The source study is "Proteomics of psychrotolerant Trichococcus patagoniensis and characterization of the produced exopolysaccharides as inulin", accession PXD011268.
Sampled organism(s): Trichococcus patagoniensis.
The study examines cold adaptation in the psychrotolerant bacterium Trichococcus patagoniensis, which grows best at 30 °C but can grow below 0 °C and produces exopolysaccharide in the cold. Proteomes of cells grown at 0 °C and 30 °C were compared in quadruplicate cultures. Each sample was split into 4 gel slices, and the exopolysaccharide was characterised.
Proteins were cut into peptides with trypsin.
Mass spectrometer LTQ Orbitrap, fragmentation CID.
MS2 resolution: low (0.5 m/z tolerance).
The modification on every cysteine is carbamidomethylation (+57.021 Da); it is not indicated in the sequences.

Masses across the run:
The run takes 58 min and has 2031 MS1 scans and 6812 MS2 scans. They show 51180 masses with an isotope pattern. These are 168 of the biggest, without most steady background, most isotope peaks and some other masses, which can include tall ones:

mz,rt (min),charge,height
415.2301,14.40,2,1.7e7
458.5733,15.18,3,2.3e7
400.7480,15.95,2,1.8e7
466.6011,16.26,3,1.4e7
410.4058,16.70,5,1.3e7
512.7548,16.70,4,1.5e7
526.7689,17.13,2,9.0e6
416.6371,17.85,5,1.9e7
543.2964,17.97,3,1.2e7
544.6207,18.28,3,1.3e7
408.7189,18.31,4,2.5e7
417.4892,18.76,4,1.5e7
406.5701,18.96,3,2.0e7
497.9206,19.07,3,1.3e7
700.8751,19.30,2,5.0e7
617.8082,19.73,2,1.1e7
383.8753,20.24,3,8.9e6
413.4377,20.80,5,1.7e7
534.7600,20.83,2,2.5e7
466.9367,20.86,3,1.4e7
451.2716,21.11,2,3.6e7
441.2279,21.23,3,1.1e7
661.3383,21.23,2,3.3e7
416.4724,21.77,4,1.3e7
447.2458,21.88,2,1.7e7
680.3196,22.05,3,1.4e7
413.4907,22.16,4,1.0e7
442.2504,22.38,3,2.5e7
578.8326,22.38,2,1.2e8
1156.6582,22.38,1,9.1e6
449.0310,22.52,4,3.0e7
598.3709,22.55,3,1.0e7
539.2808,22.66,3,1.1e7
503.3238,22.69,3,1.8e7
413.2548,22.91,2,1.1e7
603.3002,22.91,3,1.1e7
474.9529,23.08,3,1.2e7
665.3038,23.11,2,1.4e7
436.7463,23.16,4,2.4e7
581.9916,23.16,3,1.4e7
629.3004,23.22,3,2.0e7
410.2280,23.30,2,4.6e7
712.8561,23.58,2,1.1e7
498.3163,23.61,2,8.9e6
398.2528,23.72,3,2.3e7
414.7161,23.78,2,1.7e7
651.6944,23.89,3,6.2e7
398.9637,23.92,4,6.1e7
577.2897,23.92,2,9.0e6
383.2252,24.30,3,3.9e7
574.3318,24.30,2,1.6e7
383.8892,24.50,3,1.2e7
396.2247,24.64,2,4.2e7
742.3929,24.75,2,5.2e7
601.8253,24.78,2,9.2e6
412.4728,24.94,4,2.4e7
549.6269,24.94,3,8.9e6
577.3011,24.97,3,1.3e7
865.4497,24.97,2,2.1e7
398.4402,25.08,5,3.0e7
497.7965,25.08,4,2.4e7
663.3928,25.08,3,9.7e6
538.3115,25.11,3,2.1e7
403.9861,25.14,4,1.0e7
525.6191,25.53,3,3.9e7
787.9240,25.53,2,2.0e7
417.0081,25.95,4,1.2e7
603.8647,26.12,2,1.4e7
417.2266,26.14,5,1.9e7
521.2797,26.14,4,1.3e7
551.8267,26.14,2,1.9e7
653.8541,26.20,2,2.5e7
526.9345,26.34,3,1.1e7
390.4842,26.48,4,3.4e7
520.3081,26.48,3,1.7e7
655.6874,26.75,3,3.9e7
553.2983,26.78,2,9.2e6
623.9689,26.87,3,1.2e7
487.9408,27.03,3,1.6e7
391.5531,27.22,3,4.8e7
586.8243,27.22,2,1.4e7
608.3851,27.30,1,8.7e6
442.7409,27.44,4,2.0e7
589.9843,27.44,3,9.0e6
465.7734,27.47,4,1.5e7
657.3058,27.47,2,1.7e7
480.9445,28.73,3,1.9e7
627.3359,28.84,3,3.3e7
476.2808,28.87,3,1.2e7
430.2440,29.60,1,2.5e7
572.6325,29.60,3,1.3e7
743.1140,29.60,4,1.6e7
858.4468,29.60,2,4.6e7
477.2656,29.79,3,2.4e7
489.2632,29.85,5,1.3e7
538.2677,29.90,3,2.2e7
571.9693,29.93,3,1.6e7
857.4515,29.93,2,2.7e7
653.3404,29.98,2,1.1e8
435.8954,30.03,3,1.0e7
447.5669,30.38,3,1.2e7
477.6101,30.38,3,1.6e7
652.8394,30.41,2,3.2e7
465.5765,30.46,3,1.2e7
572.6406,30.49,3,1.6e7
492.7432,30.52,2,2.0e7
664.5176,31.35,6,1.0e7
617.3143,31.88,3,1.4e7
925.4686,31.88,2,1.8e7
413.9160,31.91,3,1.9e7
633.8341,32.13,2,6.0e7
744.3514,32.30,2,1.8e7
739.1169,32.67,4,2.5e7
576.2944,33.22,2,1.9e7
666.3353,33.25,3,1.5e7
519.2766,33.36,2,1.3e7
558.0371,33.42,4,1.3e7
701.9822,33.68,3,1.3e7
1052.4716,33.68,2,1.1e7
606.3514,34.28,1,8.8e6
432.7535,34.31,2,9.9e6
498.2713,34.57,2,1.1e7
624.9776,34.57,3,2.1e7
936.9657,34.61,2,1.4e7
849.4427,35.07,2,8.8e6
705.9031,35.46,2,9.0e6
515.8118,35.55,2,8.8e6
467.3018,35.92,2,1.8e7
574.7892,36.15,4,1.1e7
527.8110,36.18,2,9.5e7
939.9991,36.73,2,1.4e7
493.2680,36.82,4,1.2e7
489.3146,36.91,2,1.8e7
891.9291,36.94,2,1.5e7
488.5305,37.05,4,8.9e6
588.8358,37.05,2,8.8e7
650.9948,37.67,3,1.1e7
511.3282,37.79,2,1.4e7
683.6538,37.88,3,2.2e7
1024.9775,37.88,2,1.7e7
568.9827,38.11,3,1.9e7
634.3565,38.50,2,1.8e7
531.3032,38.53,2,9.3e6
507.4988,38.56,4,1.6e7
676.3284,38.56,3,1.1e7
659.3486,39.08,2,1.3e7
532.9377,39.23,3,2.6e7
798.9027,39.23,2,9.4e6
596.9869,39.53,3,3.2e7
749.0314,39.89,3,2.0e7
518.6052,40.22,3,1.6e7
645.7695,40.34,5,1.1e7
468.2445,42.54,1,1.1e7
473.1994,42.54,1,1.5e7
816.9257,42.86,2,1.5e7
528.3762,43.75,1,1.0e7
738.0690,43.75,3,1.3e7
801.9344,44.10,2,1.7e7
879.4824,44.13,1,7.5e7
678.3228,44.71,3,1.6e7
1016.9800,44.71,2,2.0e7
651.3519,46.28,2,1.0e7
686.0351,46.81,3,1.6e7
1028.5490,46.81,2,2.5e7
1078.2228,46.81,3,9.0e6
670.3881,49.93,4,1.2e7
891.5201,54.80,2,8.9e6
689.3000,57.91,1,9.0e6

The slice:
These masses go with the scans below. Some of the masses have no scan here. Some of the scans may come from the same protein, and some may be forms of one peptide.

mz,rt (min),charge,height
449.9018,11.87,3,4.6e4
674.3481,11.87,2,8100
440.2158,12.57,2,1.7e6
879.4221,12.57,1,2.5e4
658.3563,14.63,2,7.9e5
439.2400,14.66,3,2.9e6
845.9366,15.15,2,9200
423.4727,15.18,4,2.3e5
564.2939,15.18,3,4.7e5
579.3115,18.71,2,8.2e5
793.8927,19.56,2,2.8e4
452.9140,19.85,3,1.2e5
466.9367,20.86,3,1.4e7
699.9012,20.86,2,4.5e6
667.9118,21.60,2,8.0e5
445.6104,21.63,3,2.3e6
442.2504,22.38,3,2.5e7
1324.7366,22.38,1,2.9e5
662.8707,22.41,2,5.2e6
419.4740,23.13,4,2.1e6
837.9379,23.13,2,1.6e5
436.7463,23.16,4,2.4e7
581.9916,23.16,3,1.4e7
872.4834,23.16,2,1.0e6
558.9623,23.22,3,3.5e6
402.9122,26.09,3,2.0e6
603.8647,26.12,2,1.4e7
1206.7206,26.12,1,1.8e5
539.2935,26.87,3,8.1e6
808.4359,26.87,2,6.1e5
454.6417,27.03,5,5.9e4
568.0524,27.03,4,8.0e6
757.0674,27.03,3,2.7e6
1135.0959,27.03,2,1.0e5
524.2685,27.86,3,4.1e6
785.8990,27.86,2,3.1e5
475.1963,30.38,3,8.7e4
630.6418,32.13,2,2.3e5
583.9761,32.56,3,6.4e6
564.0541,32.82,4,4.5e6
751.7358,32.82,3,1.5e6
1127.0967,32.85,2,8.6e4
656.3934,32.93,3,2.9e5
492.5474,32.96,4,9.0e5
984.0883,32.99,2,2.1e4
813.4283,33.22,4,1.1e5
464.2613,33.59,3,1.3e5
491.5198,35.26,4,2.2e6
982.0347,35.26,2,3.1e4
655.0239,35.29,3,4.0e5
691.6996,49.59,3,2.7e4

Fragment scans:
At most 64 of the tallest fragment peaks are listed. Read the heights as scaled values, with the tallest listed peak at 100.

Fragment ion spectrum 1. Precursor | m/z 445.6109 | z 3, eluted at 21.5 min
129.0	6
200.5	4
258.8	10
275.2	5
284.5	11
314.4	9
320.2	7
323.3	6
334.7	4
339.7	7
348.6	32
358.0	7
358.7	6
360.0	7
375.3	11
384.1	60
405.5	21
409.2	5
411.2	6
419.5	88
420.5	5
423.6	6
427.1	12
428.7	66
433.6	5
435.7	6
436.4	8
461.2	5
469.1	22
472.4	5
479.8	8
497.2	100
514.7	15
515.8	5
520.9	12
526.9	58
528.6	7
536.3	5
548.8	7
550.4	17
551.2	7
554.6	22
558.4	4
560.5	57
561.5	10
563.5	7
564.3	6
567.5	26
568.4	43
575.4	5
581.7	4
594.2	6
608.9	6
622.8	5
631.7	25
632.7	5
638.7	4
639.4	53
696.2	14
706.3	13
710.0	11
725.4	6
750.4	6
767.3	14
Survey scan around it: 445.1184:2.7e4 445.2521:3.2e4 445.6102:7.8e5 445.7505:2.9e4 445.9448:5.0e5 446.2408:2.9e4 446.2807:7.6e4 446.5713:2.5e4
Fragment ions:
284.5  y_6^2 or b_5^2
320.2  y_7^2
348.6  b_6^2
375.3  b_7-18^2 or y_8-18^2
384.1  y_8^2 or b_7^2
419.5  b_8^2
433.6  y_9^2
469.1  b_4
497.2  y_5
568.4  b_5 or y_6
639.4  y_7
696.2  b_6
767.3  y_8 or b_7
Putative peptide: KNLIVQAAPPGVK (prob. 99%)
Protein: PTS system mannose-specific EIIAB component (C8U37_10881, A0A2T5IL11)

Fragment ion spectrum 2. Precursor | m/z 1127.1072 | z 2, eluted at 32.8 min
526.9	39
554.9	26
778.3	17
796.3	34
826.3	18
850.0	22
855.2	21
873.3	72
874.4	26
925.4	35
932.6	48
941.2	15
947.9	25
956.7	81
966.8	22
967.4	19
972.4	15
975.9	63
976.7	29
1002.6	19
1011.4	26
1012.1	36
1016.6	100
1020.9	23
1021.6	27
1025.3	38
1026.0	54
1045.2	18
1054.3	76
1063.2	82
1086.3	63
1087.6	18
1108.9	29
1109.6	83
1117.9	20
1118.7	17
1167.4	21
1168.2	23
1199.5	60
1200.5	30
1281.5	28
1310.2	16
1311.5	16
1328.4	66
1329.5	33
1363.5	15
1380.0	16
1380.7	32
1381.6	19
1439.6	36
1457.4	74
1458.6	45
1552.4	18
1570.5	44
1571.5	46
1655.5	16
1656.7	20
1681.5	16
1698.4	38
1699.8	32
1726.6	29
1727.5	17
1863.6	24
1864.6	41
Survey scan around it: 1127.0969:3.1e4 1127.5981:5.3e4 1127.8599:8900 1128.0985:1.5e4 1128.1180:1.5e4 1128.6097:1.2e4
Fragment ions:
526.9  y_5
554.9  b_6
778.3  b_8-18
796.3  b_8
850.0  y_16^2
873.3  y_9
874.4  y_9 M+1
925.4  b_9
956.7  y_19^2
972.4  y_10
975.9  b_19^2
1020.9  y_20^2
1025.3  b_20^2
1054.3  b_10
1086.3  y_11
1117.9  p-18^2
1167.4  b_11
1199.5  y_12
1200.5  y_12 M+1
1281.5  b_12
1311.5  y_13-17
1328.4  y_13
1329.5  y_13 M+1
1363.5  b_13-17
1380.7  b_13
1381.6  b_13 M+1
1457.4  y_14
1458.6  y_14 M+1
1570.5  y_15
1571.5  y_15 M+1
1655.5  b_16
1698.4  y_16
1726.6  b_17
1727.5  b_17 M+1
1863.6  b_18
Putative peptide: VIEGGVKIEELNVGSMAHSVGK (prob. 99%)
Protein: PTS system mannose-specific EIIAB component (C8U37_10881, A0A2T5IL11)

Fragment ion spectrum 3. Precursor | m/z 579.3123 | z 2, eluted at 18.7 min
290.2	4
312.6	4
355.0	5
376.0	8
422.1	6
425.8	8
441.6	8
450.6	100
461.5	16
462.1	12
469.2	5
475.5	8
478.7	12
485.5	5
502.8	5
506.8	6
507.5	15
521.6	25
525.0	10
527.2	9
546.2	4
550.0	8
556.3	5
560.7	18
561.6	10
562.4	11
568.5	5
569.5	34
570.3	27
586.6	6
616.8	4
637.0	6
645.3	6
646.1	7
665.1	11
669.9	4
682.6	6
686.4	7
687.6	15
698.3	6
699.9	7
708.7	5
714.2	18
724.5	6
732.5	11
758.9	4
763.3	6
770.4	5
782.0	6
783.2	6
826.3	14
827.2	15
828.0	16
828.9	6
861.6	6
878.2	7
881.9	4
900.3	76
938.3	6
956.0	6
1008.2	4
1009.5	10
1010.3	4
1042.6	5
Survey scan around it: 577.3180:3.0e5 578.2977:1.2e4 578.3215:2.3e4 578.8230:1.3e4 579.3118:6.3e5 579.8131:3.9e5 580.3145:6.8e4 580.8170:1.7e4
Fragment ions:
355.0  b_4
376.0  y_4
450.6  y_10^2
507.5  y_11^2
570.3  p-18^2
665.1  b_8-18
714.2  y_8-18
732.5  y_8
900.3  y_10
Putative peptide: GSLPAGTVVGDGK (prob. 95%)
Protein: PTS system mannose-specific EIIAB component (C8U37_10881, A0A2T5IL11)

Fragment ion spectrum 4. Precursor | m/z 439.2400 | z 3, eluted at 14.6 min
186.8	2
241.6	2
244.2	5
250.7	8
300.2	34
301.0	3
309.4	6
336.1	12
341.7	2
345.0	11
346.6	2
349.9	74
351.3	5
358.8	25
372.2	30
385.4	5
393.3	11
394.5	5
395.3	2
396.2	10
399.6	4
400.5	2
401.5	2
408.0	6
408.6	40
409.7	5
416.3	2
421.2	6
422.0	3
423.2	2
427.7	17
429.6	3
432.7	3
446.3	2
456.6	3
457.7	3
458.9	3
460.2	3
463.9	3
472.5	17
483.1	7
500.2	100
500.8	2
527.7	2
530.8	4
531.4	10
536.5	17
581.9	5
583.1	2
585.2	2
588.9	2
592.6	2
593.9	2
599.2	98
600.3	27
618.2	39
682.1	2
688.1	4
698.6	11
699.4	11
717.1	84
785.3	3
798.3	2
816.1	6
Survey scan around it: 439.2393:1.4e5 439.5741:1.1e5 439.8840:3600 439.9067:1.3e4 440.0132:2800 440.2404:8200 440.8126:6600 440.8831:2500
Fragment ions:
244.2  y_2
300.2  y_5^2
349.9  y_6^2
372.2  y_3
393.3  y_7^2
408.6  b_8^2
460.2  b_4
472.5  b_9^2
500.2  y_4
536.5  b_10^2
599.2  y_5
600.3  y_5 M+1
618.2  b_6
785.3  y_7
798.3  b_8-18
Putative peptide: KMEAASVVQQPK (prob. 99%)
Protein: PTS system mannose-specific EIIAB component (C8U37_10881, A0A2T5IL11)

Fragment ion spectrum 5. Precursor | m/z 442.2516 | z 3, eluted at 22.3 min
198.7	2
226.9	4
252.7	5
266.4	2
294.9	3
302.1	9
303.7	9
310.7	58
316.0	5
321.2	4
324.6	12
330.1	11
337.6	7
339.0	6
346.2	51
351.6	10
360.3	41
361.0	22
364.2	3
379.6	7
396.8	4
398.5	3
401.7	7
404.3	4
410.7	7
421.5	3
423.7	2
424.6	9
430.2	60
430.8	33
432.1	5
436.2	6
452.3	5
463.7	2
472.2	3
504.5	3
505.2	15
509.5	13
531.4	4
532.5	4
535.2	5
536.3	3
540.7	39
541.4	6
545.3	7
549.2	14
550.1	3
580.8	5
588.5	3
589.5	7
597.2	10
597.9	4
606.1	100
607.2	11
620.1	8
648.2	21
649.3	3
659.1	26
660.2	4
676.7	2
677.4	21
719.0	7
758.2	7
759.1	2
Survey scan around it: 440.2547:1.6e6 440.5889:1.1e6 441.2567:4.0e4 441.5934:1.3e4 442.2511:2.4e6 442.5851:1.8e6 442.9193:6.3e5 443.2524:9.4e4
Fragment ions:
303.7  y_5^2
324.6  b_6^2
330.1  y_6-18^2
351.6  b_7-17^2 or b_7-18^2
360.3  b_7^2
364.2  b_3
505.2  y_4
549.2  b_5
550.1  b_5 M+1
597.2  y_11-18^2
606.1  y_5
607.2  y_5 M+1
648.2  b_6
649.3  b_6 M+1
677.4  y_6
Putative peptide: LLHGQVATTWAK (prob. 99%)
Protein: PTS system mannose-specific EIIAB component (C8U37_10881, A0A2T5IL11)

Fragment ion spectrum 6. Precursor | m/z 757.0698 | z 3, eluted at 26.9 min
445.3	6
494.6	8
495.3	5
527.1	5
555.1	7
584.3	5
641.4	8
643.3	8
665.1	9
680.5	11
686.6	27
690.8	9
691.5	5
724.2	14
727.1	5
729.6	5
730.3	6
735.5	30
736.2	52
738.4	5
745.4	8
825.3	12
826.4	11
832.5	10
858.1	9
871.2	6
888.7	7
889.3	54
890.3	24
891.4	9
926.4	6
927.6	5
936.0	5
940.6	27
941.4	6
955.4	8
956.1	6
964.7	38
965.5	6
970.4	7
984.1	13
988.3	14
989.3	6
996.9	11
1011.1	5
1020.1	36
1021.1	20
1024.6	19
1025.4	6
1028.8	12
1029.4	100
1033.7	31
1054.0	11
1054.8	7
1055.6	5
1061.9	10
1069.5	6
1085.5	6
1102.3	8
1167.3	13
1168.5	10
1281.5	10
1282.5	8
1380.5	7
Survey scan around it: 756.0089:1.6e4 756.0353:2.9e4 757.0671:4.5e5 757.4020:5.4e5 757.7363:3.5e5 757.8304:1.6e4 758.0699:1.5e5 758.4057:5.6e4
Compared with scan 2, this peptide measures about 15.99 Da heavier. The peaks in common include scan 2's b_6, b_11, b_12, b_13 and y_5. Shifted by that mass, divided by the ion's charge: scan 2's b_19^2 to 984.1, b_20^2 to 1033.7, y_9 to 889.3, y_10 to 988.3, y_11 to 1102.3.
Fragment ions:
494.6  y_10^2
527.1  y_5
555.1  b_6
584.3  b_11^2
641.4  b_12^2
665.1  b_7-18
690.8  b_13^2
724.2  y_21^3
727.1  y_7-18
745.4  y_7
858.1  y_16^2
871.2  y_9-18
889.3  y_9
890.3  y_9 M+1
936.0  y_18^2
940.6  b_18^2
955.4  y_19-18^2
964.7  y_19^2
970.4  y_10-18
984.1  b_19^2
988.3  y_10
989.3  y_10 M+1
1020.1  y_20-18^2
1024.6  b_20-18^2
1029.4  y_20^2
1033.7  b_20^2
1061.9  b_21^2
1085.5  y_21^2
1102.3  y_11
1167.3  b_11
1168.5  b_11 M+1
1281.5  b_12
1282.5  b_12 M+1
1380.5  b_13
Putative peptide: VIEGGVKIEELNVGSM(+15.99)AHSVGK (prob. 99%)
Protein: PTS system mannose-specific EIIAB component (C8U37_10881, A0A2T5IL11)

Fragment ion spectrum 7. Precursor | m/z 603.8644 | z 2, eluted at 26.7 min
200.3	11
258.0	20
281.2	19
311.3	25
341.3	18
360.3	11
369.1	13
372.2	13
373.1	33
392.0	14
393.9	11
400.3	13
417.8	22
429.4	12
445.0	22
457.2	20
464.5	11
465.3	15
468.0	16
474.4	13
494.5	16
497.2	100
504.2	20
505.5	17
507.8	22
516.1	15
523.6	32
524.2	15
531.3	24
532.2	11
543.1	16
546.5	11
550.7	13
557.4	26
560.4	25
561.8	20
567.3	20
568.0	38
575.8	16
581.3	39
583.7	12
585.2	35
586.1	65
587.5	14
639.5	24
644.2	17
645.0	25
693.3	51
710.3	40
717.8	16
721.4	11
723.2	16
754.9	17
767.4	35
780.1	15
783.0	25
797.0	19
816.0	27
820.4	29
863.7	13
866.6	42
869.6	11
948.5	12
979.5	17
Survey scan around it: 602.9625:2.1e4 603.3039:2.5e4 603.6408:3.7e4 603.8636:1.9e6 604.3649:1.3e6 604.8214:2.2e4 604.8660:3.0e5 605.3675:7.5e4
Fragment ions:
341.3  b_3
400.3  y_4
497.2  y_5
568.0  y_6 or b_5
693.3  b_7-17
710.3  b_7
767.4  y_8
866.6  y_9
979.5  y_10
Putative peptide: NLIVQAAPPGVK (prob. 99%)
Protein: PTS system mannose-specific EIIAB component (C8U37_10881, A0A2T5IL11)

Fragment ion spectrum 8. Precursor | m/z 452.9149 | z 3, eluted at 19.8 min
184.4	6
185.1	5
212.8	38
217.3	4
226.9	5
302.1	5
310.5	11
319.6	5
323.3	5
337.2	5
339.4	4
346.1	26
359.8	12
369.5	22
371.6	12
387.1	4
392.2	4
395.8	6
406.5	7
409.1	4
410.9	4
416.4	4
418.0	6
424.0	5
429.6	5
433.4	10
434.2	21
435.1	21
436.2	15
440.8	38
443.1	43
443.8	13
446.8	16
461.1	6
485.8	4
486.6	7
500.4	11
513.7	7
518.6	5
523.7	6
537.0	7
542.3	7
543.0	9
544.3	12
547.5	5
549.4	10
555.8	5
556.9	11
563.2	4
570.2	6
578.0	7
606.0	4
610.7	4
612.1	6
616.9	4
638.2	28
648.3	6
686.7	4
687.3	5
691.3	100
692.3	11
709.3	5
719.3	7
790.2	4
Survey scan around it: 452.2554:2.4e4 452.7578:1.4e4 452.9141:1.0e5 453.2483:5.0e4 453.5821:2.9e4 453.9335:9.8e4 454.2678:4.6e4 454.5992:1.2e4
Compared with scan 5, the neutral mass is about 31.99 Da heavier. The peaks in common include scan 5's b_5 and b_6. Moved by the same mass: scan 5's y_5 to 638.2, y_6 to 709.3.
Fragment ions:
346.1  b_3-18 or y_6-18^2
446.8  p-18^3
549.4  b_5
556.9  y_10-18^2
638.2  y_5
648.3  b_6
709.3  y_6
719.3  b_7
Putative peptide: LLHGQVATTW(+31.99)AK (prob. 90%)
Protein: PTS system mannose-specific EIIAB component (C8U37_10881, A0A2T5IL11)

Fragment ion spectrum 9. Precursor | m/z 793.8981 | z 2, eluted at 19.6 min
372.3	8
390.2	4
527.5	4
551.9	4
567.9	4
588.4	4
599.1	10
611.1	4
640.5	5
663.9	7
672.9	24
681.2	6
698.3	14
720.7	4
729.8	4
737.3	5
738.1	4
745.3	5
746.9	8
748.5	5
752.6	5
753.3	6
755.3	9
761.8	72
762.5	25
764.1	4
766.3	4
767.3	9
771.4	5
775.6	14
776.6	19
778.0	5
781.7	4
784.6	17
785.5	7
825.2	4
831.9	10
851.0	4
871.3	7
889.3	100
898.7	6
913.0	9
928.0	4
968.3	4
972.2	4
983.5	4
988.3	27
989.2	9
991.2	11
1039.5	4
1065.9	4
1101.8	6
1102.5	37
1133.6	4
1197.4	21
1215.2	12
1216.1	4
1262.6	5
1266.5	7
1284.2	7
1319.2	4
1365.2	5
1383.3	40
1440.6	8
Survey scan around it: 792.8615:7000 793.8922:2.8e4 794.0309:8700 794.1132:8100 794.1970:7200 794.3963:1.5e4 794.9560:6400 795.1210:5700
Against scan 6, this peptide measures about 682.41 Da lighter. Recurring here: scan 6's y_7, y_9, y_10 and y_11. Moved by the same mass: that scan's b_12 to 599.1 (b_5 here), b_13 to 698.3 (b_6 here).
Fragment ions:
390.2  y_4
599.1  b_5
672.9  y_13^2
681.2  b_6-17
698.3  b_6
745.3  y_7
755.3  b_7
784.6  p-18^2
825.2  b_8-17
831.9  y_8
871.3  y_9-18
889.3  y_9
972.2  b_9-17
988.3  y_10
1102.5  y_11
1197.4  b_11
1215.2  y_12
1216.1  y_12 M+1
1266.5  b_12-18
1383.3  b_13
1440.6  b_14
Putative peptide: IEELNVGSM(+15.99)AHSVGK (prob. 99%)
Protein: PTS system mannose-specific EIIAB component (C8U37_10881, A0A2T5IL11)

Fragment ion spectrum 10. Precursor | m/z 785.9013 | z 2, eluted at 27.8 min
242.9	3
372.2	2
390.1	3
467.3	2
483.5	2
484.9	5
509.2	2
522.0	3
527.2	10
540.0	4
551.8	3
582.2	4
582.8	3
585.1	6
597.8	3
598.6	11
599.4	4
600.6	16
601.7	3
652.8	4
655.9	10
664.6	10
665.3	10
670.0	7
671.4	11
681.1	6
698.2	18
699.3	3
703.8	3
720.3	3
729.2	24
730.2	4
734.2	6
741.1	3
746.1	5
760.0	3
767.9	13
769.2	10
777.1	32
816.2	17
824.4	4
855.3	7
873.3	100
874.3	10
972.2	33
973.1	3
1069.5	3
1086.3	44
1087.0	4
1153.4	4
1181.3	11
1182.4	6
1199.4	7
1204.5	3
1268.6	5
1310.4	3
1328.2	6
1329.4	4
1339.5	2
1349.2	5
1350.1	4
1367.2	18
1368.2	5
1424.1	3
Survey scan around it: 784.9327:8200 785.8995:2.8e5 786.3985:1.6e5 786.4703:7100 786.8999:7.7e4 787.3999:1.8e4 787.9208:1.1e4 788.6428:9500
Against scan 9, this peptide measures about 15.99 Da lighter. The peaks in common include scan 9's b_6 and y_4. Shifted by that mass: scan 9's b_11 to 1181.3, y_7 to 729.2, y_8 to 816.2, y_9 to 873.3, y_10 to 972.2.
Fragment ions:
242.9  b_2
390.1  y_4
509.2  y_5-18
527.2  y_5
582.2  b_5-17
600.6  y_12^2
655.9  y_13-18^2
664.6  y_13^2
681.1  b_6-17
698.2  b_6
699.3  b_6 M+1
729.2  y_7
730.2  y_7 M+1
777.1  p-18^2
816.2  y_8
855.3  y_9-18
873.3  y_9
874.3  y_9 M+1
972.2  y_10
973.1  y_10 M+1
1086.3  y_11
1153.4  a_11
1181.3  b_11
1199.4  y_12
1310.4  y_13-18
1339.5  a_13
Putative peptide: IEELNVGSMAHSVGK (prob. 99%)
Protein: PTS system mannose-specific EIIAB component (C8U37_10881, A0A2T5IL11)

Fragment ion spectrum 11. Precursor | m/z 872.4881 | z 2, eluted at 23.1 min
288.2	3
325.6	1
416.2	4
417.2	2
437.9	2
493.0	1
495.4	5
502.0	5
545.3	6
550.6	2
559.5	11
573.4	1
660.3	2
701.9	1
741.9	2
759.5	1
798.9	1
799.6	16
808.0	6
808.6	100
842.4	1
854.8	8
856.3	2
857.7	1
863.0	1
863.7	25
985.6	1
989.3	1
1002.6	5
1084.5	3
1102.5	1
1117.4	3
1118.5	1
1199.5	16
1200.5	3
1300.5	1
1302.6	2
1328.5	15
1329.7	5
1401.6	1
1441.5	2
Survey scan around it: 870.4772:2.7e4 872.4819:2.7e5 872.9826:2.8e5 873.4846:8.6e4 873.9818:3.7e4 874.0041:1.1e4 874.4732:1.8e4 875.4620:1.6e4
Fragment ions:
416.2  y_3
495.4  b_5-17
502.0  y_8^2
545.3  y_4
559.5  y_9^2
660.3  y_5
799.6  b_14^2
863.7  p-18^2
1002.6  y_8
1084.5  b_10
1117.4  y_9
1118.5  y_9 M+1
1199.5  b_11
1200.5  b_11 M+1
1328.5  b_12
1329.7  b_12 M+1
Putative peptide: IIVVSDDVSRDELRK (prob. 99%)
Protein: PTS system mannose-specific EIIAB component (C8U37_10881, A0A2T5IL11)

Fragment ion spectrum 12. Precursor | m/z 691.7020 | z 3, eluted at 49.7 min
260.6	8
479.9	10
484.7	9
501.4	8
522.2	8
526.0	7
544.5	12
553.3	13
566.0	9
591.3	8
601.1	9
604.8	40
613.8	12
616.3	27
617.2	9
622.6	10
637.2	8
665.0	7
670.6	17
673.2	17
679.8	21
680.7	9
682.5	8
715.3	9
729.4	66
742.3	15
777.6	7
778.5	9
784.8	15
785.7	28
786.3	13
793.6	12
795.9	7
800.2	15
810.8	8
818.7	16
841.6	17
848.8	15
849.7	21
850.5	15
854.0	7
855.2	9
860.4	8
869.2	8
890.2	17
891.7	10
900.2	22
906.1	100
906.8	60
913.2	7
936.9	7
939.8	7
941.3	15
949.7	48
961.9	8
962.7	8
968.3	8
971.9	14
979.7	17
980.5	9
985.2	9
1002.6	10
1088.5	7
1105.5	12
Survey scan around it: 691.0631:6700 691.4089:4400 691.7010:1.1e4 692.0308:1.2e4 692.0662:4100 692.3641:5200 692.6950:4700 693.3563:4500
Fragment ions:
479.9  y_8^2
484.7  b_9^2
553.3  y_9^2
616.3  y_5
617.2  y_5 M+1
679.8  b_12^2
715.3  y_6
729.4  b_13^2
742.3  b_7
793.6  b_14^2
891.7  b_16-18^2
949.7  b_17^2
968.3  b_9
1088.5  y_9-17
1105.5  y_9
Putative peptide: FGN(+0.98)THALLLFENVQDVVR (prob. 85%)
Protein: PTS system mannose-specific EIIAB component (C8U37_10881, A0A2T5IL11)

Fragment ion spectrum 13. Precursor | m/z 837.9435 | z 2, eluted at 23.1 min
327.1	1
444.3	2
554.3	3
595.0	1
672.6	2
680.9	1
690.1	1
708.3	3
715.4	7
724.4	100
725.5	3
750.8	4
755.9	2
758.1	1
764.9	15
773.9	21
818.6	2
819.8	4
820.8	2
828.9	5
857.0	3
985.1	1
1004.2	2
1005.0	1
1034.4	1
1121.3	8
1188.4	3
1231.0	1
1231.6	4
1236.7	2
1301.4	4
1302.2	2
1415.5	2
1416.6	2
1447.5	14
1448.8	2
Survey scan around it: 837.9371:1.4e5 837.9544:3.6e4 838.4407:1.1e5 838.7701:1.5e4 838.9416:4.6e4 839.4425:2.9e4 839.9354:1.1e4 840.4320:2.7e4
Fragment ions:
444.3  y_4
554.3  b_5
708.3  b_13^2
715.4  y_13-18^2
724.4  y_13^2
764.9  b_14^2 or y_14-18^2
773.9  y_14^2
828.9  p-18^2
1121.3  y_10
1231.6  b_11
1447.5  y_13
Putative peptide: KVPNDSSEKMDALLK (prob. 99%)
Protein: PTS system mannose-specific EIIAB component (C8U37_10881, A0A2T5IL11)

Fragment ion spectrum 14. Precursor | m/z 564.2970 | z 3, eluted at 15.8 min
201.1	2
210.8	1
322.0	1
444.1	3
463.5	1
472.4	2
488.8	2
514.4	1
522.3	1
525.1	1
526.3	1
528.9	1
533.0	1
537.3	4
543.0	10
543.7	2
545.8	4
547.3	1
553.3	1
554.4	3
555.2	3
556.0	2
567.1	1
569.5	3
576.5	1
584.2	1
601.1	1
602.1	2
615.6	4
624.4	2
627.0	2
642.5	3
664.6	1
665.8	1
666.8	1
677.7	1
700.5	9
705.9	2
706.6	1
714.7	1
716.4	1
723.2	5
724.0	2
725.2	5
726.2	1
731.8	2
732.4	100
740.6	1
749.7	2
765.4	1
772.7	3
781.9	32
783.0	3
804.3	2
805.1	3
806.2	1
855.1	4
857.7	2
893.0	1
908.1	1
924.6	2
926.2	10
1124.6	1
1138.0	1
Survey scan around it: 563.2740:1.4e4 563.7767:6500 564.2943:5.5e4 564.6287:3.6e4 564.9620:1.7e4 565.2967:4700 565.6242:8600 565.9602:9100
Compared with scan 13, the neutral mass is about 16.00 Da heavier. The peaks in common include that scan's b_5 and y_4. Shifted by that mass, divided by the ion's charge: scan 13's y_13^2 to 732.4, y_14^2 to 781.9.
Fragment ions:
444.1  y_4
488.8  y_13^3
537.3  b_5-17
554.4  b_5
569.5  y_10^2
627.0  y_11^2
700.5  a_7
732.4  y_13^2
781.9  y_14^2
Putative peptide: KVPNDSSEKM(+15.99)DALLK (prob. 99%)
Protein: PTS system mannose-specific EIIAB component (C8U37_10881, A0A2T5IL11)

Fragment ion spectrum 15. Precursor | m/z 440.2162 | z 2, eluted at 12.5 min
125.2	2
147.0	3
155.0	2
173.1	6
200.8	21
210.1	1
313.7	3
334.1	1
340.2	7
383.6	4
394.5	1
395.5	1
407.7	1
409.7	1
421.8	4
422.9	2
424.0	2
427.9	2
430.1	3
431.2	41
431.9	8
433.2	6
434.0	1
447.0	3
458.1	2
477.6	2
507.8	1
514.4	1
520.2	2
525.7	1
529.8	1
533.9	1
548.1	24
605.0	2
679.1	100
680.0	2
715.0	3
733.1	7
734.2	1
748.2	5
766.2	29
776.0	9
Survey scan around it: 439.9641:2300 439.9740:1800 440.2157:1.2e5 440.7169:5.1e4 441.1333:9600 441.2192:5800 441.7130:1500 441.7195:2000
Fragment ions:
147.0  y_1
173.1  a_2
200.8  b_2
340.2  y_6^2
383.6  y_7^2
431.2  p-18^2
431.9  p-17^2
433.2  y_4
434.0  y_4 M+1
447.0  b_4
548.1  y_5
679.1  y_6
680.0  y_6 M+1
733.1  b_7
734.2  b_7 M+1
748.2  y_7-18
766.2  y_7
Putative peptide: LSMDSAQK (prob. 99%)
Protein: PTS system mannose-specific EIIAB component (C8U37_10881, A0A2T5IL11)

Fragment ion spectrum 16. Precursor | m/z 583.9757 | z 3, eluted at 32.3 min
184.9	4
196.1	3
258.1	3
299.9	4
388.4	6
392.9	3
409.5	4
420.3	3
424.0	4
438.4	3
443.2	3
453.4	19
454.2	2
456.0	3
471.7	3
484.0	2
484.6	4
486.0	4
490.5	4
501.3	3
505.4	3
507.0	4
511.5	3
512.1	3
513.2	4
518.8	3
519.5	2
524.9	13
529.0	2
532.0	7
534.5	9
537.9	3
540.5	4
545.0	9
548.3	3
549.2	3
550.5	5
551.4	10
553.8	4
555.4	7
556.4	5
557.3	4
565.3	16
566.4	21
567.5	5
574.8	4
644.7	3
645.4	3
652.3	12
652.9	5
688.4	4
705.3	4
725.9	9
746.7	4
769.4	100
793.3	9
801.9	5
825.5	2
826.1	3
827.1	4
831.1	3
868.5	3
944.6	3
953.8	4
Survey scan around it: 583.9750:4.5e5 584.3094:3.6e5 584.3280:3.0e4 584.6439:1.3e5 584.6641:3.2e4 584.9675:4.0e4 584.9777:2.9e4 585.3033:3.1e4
Fragment ions:
453.4  y_8^2
551.4  y_15^3
566.4  y_10-18^2
652.3  y_12^2
725.9  y_13^2
769.4  y_14^2
793.3  b_15-18^2
826.1  y_15^2
944.6  b_9
Putative peptide: VLSM(+15.99)GPEDVKAFEALK (prob. 99%)
Protein: PTS system mannose-specific EIIAB component (C8U37_10881, A0A2T5IL11)

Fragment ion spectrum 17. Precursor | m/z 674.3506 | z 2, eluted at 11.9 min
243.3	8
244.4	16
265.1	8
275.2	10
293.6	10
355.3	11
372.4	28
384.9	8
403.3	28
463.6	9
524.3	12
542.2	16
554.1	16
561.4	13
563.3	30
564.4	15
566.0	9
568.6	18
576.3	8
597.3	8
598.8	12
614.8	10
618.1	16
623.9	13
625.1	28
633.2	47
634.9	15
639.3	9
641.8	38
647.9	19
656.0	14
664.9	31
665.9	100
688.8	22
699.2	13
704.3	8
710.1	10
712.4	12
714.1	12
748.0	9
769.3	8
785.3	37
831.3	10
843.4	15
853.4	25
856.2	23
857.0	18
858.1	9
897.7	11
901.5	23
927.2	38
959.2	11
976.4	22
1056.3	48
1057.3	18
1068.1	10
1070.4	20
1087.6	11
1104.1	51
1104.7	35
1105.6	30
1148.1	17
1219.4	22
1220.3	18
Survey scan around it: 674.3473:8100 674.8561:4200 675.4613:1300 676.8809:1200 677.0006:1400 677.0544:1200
Fragment ions:
384.9  y_7-17^2
563.3  b_5
664.9  p-18^2
785.3  y_7
831.3  b_8-17
856.2  y_8
927.2  y_9
976.4  b_9
1056.3  y_10
1057.3  y_10 M+1
1219.4  y_11
1220.3  y_11 M+1
Putative peptide: KM(+31.99)EAASVVQQPK (prob. 90%)
Protein: PTS system mannose-specific EIIAB component (C8U37_10881, A0A2T5IL11)

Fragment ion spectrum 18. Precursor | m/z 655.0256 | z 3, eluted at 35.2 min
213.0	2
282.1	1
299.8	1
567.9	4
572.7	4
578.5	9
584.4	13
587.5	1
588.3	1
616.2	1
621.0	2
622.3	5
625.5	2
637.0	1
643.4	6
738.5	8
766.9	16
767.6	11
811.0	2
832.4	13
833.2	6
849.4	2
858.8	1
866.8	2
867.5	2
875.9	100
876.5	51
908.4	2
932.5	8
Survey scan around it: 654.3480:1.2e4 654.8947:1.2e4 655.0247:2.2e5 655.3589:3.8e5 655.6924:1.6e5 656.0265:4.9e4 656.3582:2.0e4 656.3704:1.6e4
Relative to scan 16, the neutral mass is about 213.15 Da heavier. Shifted by that mass, divided by the ion's charge: that scan's y_13^2 to 832.4 (y_15^2 here), y_14^2 to 875.9 (y_16^2 here), y_15^2 to 932.5 (y_17^2 here), y_15^3 to 622.3 (y_17^3 here).
Fragment ions:
567.9  y_10^2
572.7  b_16^3
578.5  y_16-18^3
584.4  y_16^3
622.3  y_17^3
766.9  y_14^2
832.4  y_15^2
875.9  y_16^2
932.5  y_17^2
Putative peptide: VLSMGPEDVKAFEALKTK (prob. 90%)
Protein: PTS system mannose-specific EIIAB component (C8U37_10881, A0A2T5IL11)

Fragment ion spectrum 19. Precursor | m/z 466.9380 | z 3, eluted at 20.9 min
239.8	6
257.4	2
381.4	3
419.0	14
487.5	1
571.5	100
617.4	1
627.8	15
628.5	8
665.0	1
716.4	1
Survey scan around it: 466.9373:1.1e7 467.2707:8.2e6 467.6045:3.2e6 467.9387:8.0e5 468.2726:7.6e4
Against scan 3, this peptide measures about 241.18 Da heavier. Moved by the same mass, divided by the ion's charge: that scan's y_4 to 617.4 (y_6 here), y_10^2 to 571.5 (y_12^2 here), y_11^2 to 627.8 (y_13^2 here).
Fragment ions:
239.8  y_7^3
381.4  y_12^3
419.0  y_13^3
571.5  y_12^2
617.4  y_6
627.8  y_13^2
716.4  y_7
Putative peptide: GSLPAGTVVGDGKIK (prob. 90%)
Protein: PTS system mannose-specific EIIAB component (C8U37_10881, A0A2T5IL11)

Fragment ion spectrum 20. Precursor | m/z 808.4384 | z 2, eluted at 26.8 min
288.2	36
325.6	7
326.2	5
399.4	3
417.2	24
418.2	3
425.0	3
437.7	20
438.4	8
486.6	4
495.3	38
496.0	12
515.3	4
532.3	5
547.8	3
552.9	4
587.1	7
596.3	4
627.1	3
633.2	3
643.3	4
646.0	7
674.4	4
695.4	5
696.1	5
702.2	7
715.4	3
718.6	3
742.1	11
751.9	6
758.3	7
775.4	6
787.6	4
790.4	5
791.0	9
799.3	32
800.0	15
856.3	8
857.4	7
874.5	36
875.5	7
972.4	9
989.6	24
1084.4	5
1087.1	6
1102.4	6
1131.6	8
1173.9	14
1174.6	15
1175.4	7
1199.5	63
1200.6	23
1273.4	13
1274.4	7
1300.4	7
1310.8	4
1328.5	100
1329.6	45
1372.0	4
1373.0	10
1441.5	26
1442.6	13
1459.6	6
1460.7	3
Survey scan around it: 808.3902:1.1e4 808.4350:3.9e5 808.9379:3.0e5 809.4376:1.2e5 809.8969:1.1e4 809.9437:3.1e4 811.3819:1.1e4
Compared with scan 11, this peptide measures about 128.10 Da lighter. Recurring here: that scan's b_10, b_11 and b_12. Moved by the same mass, divided by the ion's charge: scan 11's y_3 to 288.2 (y_2 here), y_4 to 417.2 (y_3 here), y_5 to 532.3 (y_4 here), y_8 to 874.5 (y_7 here), y_8^2 to 437.7 (y_7^2 here).
Fragment ions:
288.2  y_2
326.2  b_3
417.2  y_3
418.2  y_3 M+1
437.7  y_7^2
495.3  y_8^2
515.3  y_4-17
532.3  y_4
552.9  y_9^2
596.3  y_10^2
646.0  y_11^2
695.4  y_12^2
742.1  b_7
751.9  y_13^2
758.3  y_6-17
775.4  y_6
799.3  p-18^2
856.3  y_7-18
874.5  y_7
875.5  y_7 M+1
972.4  y_8-17
989.6  y_8
1084.4  b_10
1174.6  y_10-17
1175.4  y_10-17 M+1
1199.5  b_11
1200.6  b_11 M+1
1273.4  y_11-17
1274.4  y_11-17 M+1
1328.5  b_12
1329.6  b_12 M+1
1441.5  b_13
1442.6  b_13 M+1
Putative peptide: IIVVSDDVSRDELR (prob. 99%)
Protein: PTS system mannose-specific EIIAB component (C8U37_10881, A0A2T5IL11)

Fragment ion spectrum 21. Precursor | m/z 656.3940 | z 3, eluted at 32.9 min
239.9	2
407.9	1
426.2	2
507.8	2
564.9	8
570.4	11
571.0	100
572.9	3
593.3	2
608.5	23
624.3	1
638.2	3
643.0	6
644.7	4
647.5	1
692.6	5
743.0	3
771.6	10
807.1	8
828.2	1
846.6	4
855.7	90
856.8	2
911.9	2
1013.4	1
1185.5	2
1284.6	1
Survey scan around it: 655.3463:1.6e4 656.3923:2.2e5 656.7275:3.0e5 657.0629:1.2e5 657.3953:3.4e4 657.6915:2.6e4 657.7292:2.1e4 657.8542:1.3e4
Relative to scan 19, the neutral mass is about 568.37 Da heavier. Shifted by that mass, divided by the ion's charge: scan 19's y_6 to 1185.5 (y_11 here), y_7 to 1284.6 (y_12 here), y_12^2 to 855.7 (y_17^2 here), y_12^3 to 571.0 (y_17^3 here), y_13^2 to 911.9 (y_18^2 here).
Fragment ions:
564.9  y_10^2
570.4  b_13^2
571.0  y_17^3
593.3  y_11^2
608.5  y_18^3
643.0  y_12^2
692.6  y_13^2
743.0  y_14^2
771.6  y_15^2
807.1  y_16^2
855.7  y_17^2
911.9  y_18^2
1185.5  y_11
1284.6  y_12
Putative peptide: GSLPAGTVVGDGKIKLSLVR (prob. 99%)
Protein: PTS system mannose-specific EIIAB component (C8U37_10881, A0A2T5IL11)

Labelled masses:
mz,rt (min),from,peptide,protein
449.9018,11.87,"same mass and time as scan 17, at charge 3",KM(+31.99)EAASVVQQPK,PTS system mannose-specific EIIAB component (A0A2T5IL11)
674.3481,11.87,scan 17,KM(+31.99)EAASVVQQPK,PTS system mannose-specific EIIAB component (A0A2T5IL11)
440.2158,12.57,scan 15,LSMDSAQK,PTS system mannose-specific EIIAB component (A0A2T5IL11)
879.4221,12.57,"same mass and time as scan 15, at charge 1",LSMDSAQK,PTS system mannose-specific EIIAB component (A0A2T5IL11)
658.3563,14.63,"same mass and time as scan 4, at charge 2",KMEAASVVQQPK,PTS system mannose-specific EIIAB component (A0A2T5IL11)
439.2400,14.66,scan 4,KMEAASVVQQPK,PTS system mannose-specific EIIAB component (A0A2T5IL11)
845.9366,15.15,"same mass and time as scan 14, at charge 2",KVPNDSSEKM(+15.99)DALLK,PTS system mannose-specific EIIAB component (A0A2T5IL11)
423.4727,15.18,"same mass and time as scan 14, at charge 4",KVPNDSSEKM(+15.99)DALLK,PTS system mannose-specific EIIAB component (A0A2T5IL11)
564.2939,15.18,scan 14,KVPNDSSEKM(+15.99)DALLK,PTS system mannose-specific EIIAB component (A0A2T5IL11)
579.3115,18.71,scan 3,GSLPAGTVVGDGK,PTS system mannose-specific EIIAB component (A0A2T5IL11)
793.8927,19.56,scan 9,IEELNVGSM(+15.99)AHSVGK,PTS system mannose-specific EIIAB component (A0A2T5IL11)
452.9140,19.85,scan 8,LLHGQVATTW(+31.99)AK,PTS system mannose-specific EIIAB component (A0A2T5IL11)
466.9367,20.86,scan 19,GSLPAGTVVGDGKIK,PTS system mannose-specific EIIAB component (A0A2T5IL11)
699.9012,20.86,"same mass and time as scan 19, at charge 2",GSLPAGTVVGDGKIK,PTS system mannose-specific EIIAB component (A0A2T5IL11)
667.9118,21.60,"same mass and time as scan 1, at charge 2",KNLIVQAAPPGVK,PTS system mannose-specific EIIAB component (A0A2T5IL11)
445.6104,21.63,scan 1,KNLIVQAAPPGVK,PTS system mannose-specific EIIAB component (A0A2T5IL11)
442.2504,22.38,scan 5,LLHGQVATTWAK,PTS system mannose-specific EIIAB component (A0A2T5IL11)
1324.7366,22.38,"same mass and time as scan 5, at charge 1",LLHGQVATTWAK,PTS system mannose-specific EIIAB component (A0A2T5IL11)
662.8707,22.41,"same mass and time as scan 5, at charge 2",LLHGQVATTWAK,PTS system mannose-specific EIIAB component (A0A2T5IL11)
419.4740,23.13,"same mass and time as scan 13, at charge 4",KVPNDSSEKMDALLK,PTS system mannose-specific EIIAB component (A0A2T5IL11)
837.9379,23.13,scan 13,KVPNDSSEKMDALLK,PTS system mannose-specific EIIAB component (A0A2T5IL11)
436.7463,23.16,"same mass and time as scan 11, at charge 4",IIVVSDDVSRDELRK,PTS system mannose-specific EIIAB component (A0A2T5IL11)
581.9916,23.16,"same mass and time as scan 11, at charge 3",IIVVSDDVSRDELRK,PTS system mannose-specific EIIAB component (A0A2T5IL11)
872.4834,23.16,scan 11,IIVVSDDVSRDELRK,PTS system mannose-specific EIIAB component (A0A2T5IL11)
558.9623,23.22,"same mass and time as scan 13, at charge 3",KVPNDSSEKMDALLK,PTS system mannose-specific EIIAB component (A0A2T5IL11)
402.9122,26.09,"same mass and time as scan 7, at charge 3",NLIVQAAPPGVK,PTS system mannose-specific EIIAB component (A0A2T5IL11)
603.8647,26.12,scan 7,NLIVQAAPPGVK,PTS system mannose-specific EIIAB component (A0A2T5IL11)
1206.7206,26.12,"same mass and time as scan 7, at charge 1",NLIVQAAPPGVK,PTS system mannose-specific EIIAB component (A0A2T5IL11)
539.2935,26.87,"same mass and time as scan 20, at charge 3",IIVVSDDVSRDELR,PTS system mannose-specific EIIAB component (A0A2T5IL11)
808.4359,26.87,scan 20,IIVVSDDVSRDELR,PTS system mannose-specific EIIAB component (A0A2T5IL11)
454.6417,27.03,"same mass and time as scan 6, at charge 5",VIEGGVKIEELNVGSM(+15.99)AHSVGK,PTS system mannose-specific EIIAB component (A0A2T5IL11)
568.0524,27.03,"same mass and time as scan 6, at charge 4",VIEGGVKIEELNVGSM(+15.99)AHSVGK,PTS system mannose-specific EIIAB component (A0A2T5IL11)
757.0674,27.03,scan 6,VIEGGVKIEELNVGSM(+15.99)AHSVGK,PTS system mannose-specific EIIAB component (A0A2T5IL11)
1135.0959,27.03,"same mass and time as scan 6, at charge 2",VIEGGVKIEELNVGSM(+15.99)AHSVGK,PTS system mannose-specific EIIAB component (A0A2T5IL11)
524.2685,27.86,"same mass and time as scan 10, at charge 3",IEELNVGSMAHSVGK,PTS system mannose-specific EIIAB component (A0A2T5IL11)
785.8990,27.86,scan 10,IEELNVGSMAHSVGK,PTS system mannose-specific EIIAB component (A0A2T5IL11)
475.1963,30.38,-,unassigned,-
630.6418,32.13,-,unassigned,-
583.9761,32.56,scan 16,VLSM(+15.99)GPEDVKAFEALK,PTS system mannose-specific EIIAB component (A0A2T5IL11)
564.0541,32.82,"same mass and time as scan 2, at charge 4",VIEGGVKIEELNVGSMAHSVGK,PTS system mannose-specific EIIAB component (A0A2T5IL11)
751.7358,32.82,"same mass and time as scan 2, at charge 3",VIEGGVKIEELNVGSMAHSVGK,PTS system mannose-specific EIIAB component (A0A2T5IL11)
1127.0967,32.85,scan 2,VIEGGVKIEELNVGSMAHSVGK,PTS system mannose-specific EIIAB component (A0A2T5IL11)
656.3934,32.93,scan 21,GSLPAGTVVGDGKIKLSLVR,PTS system mannose-specific EIIAB component (A0A2T5IL11)
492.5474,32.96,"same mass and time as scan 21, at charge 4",GSLPAGTVVGDGKIKLSLVR,PTS system mannose-specific EIIAB component (A0A2T5IL11)
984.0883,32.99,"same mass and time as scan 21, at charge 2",GSLPAGTVVGDGKIKLSLVR,PTS system mannose-specific EIIAB component (A0A2T5IL11)
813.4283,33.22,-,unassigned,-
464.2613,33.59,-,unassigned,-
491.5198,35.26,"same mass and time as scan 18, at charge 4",VLSMGPEDVKAFEALKTK,PTS system mannose-specific EIIAB component (A0A2T5IL11)
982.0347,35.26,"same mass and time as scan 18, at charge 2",VLSMGPEDVKAFEALKTK,PTS system mannose-specific EIIAB component (A0A2T5IL11)
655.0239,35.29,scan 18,VLSMGPEDVKAFEALKTK,PTS system mannose-specific EIIAB component (A0A2T5IL11)
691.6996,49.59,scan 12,FGN(+0.98)THALLLFENVQDVVR,PTS system mannose-specific EIIAB component (A0A2T5IL11)

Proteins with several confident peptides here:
- Scans 1, 2, 3, 4, 5, 6, 7, 8, 9, 10, 11, 12, 13, 14, 15, 16, 17, 18, 19, 20 and 21: 16 peptides of PTS system mannose-specific EIIAB component (C8U37_10881, A0A2T5IL11). These scans cover residues 106-113, 137-168, 173-184, 191-217, 235-274, 280-297 and 305-319 of its 328 residues.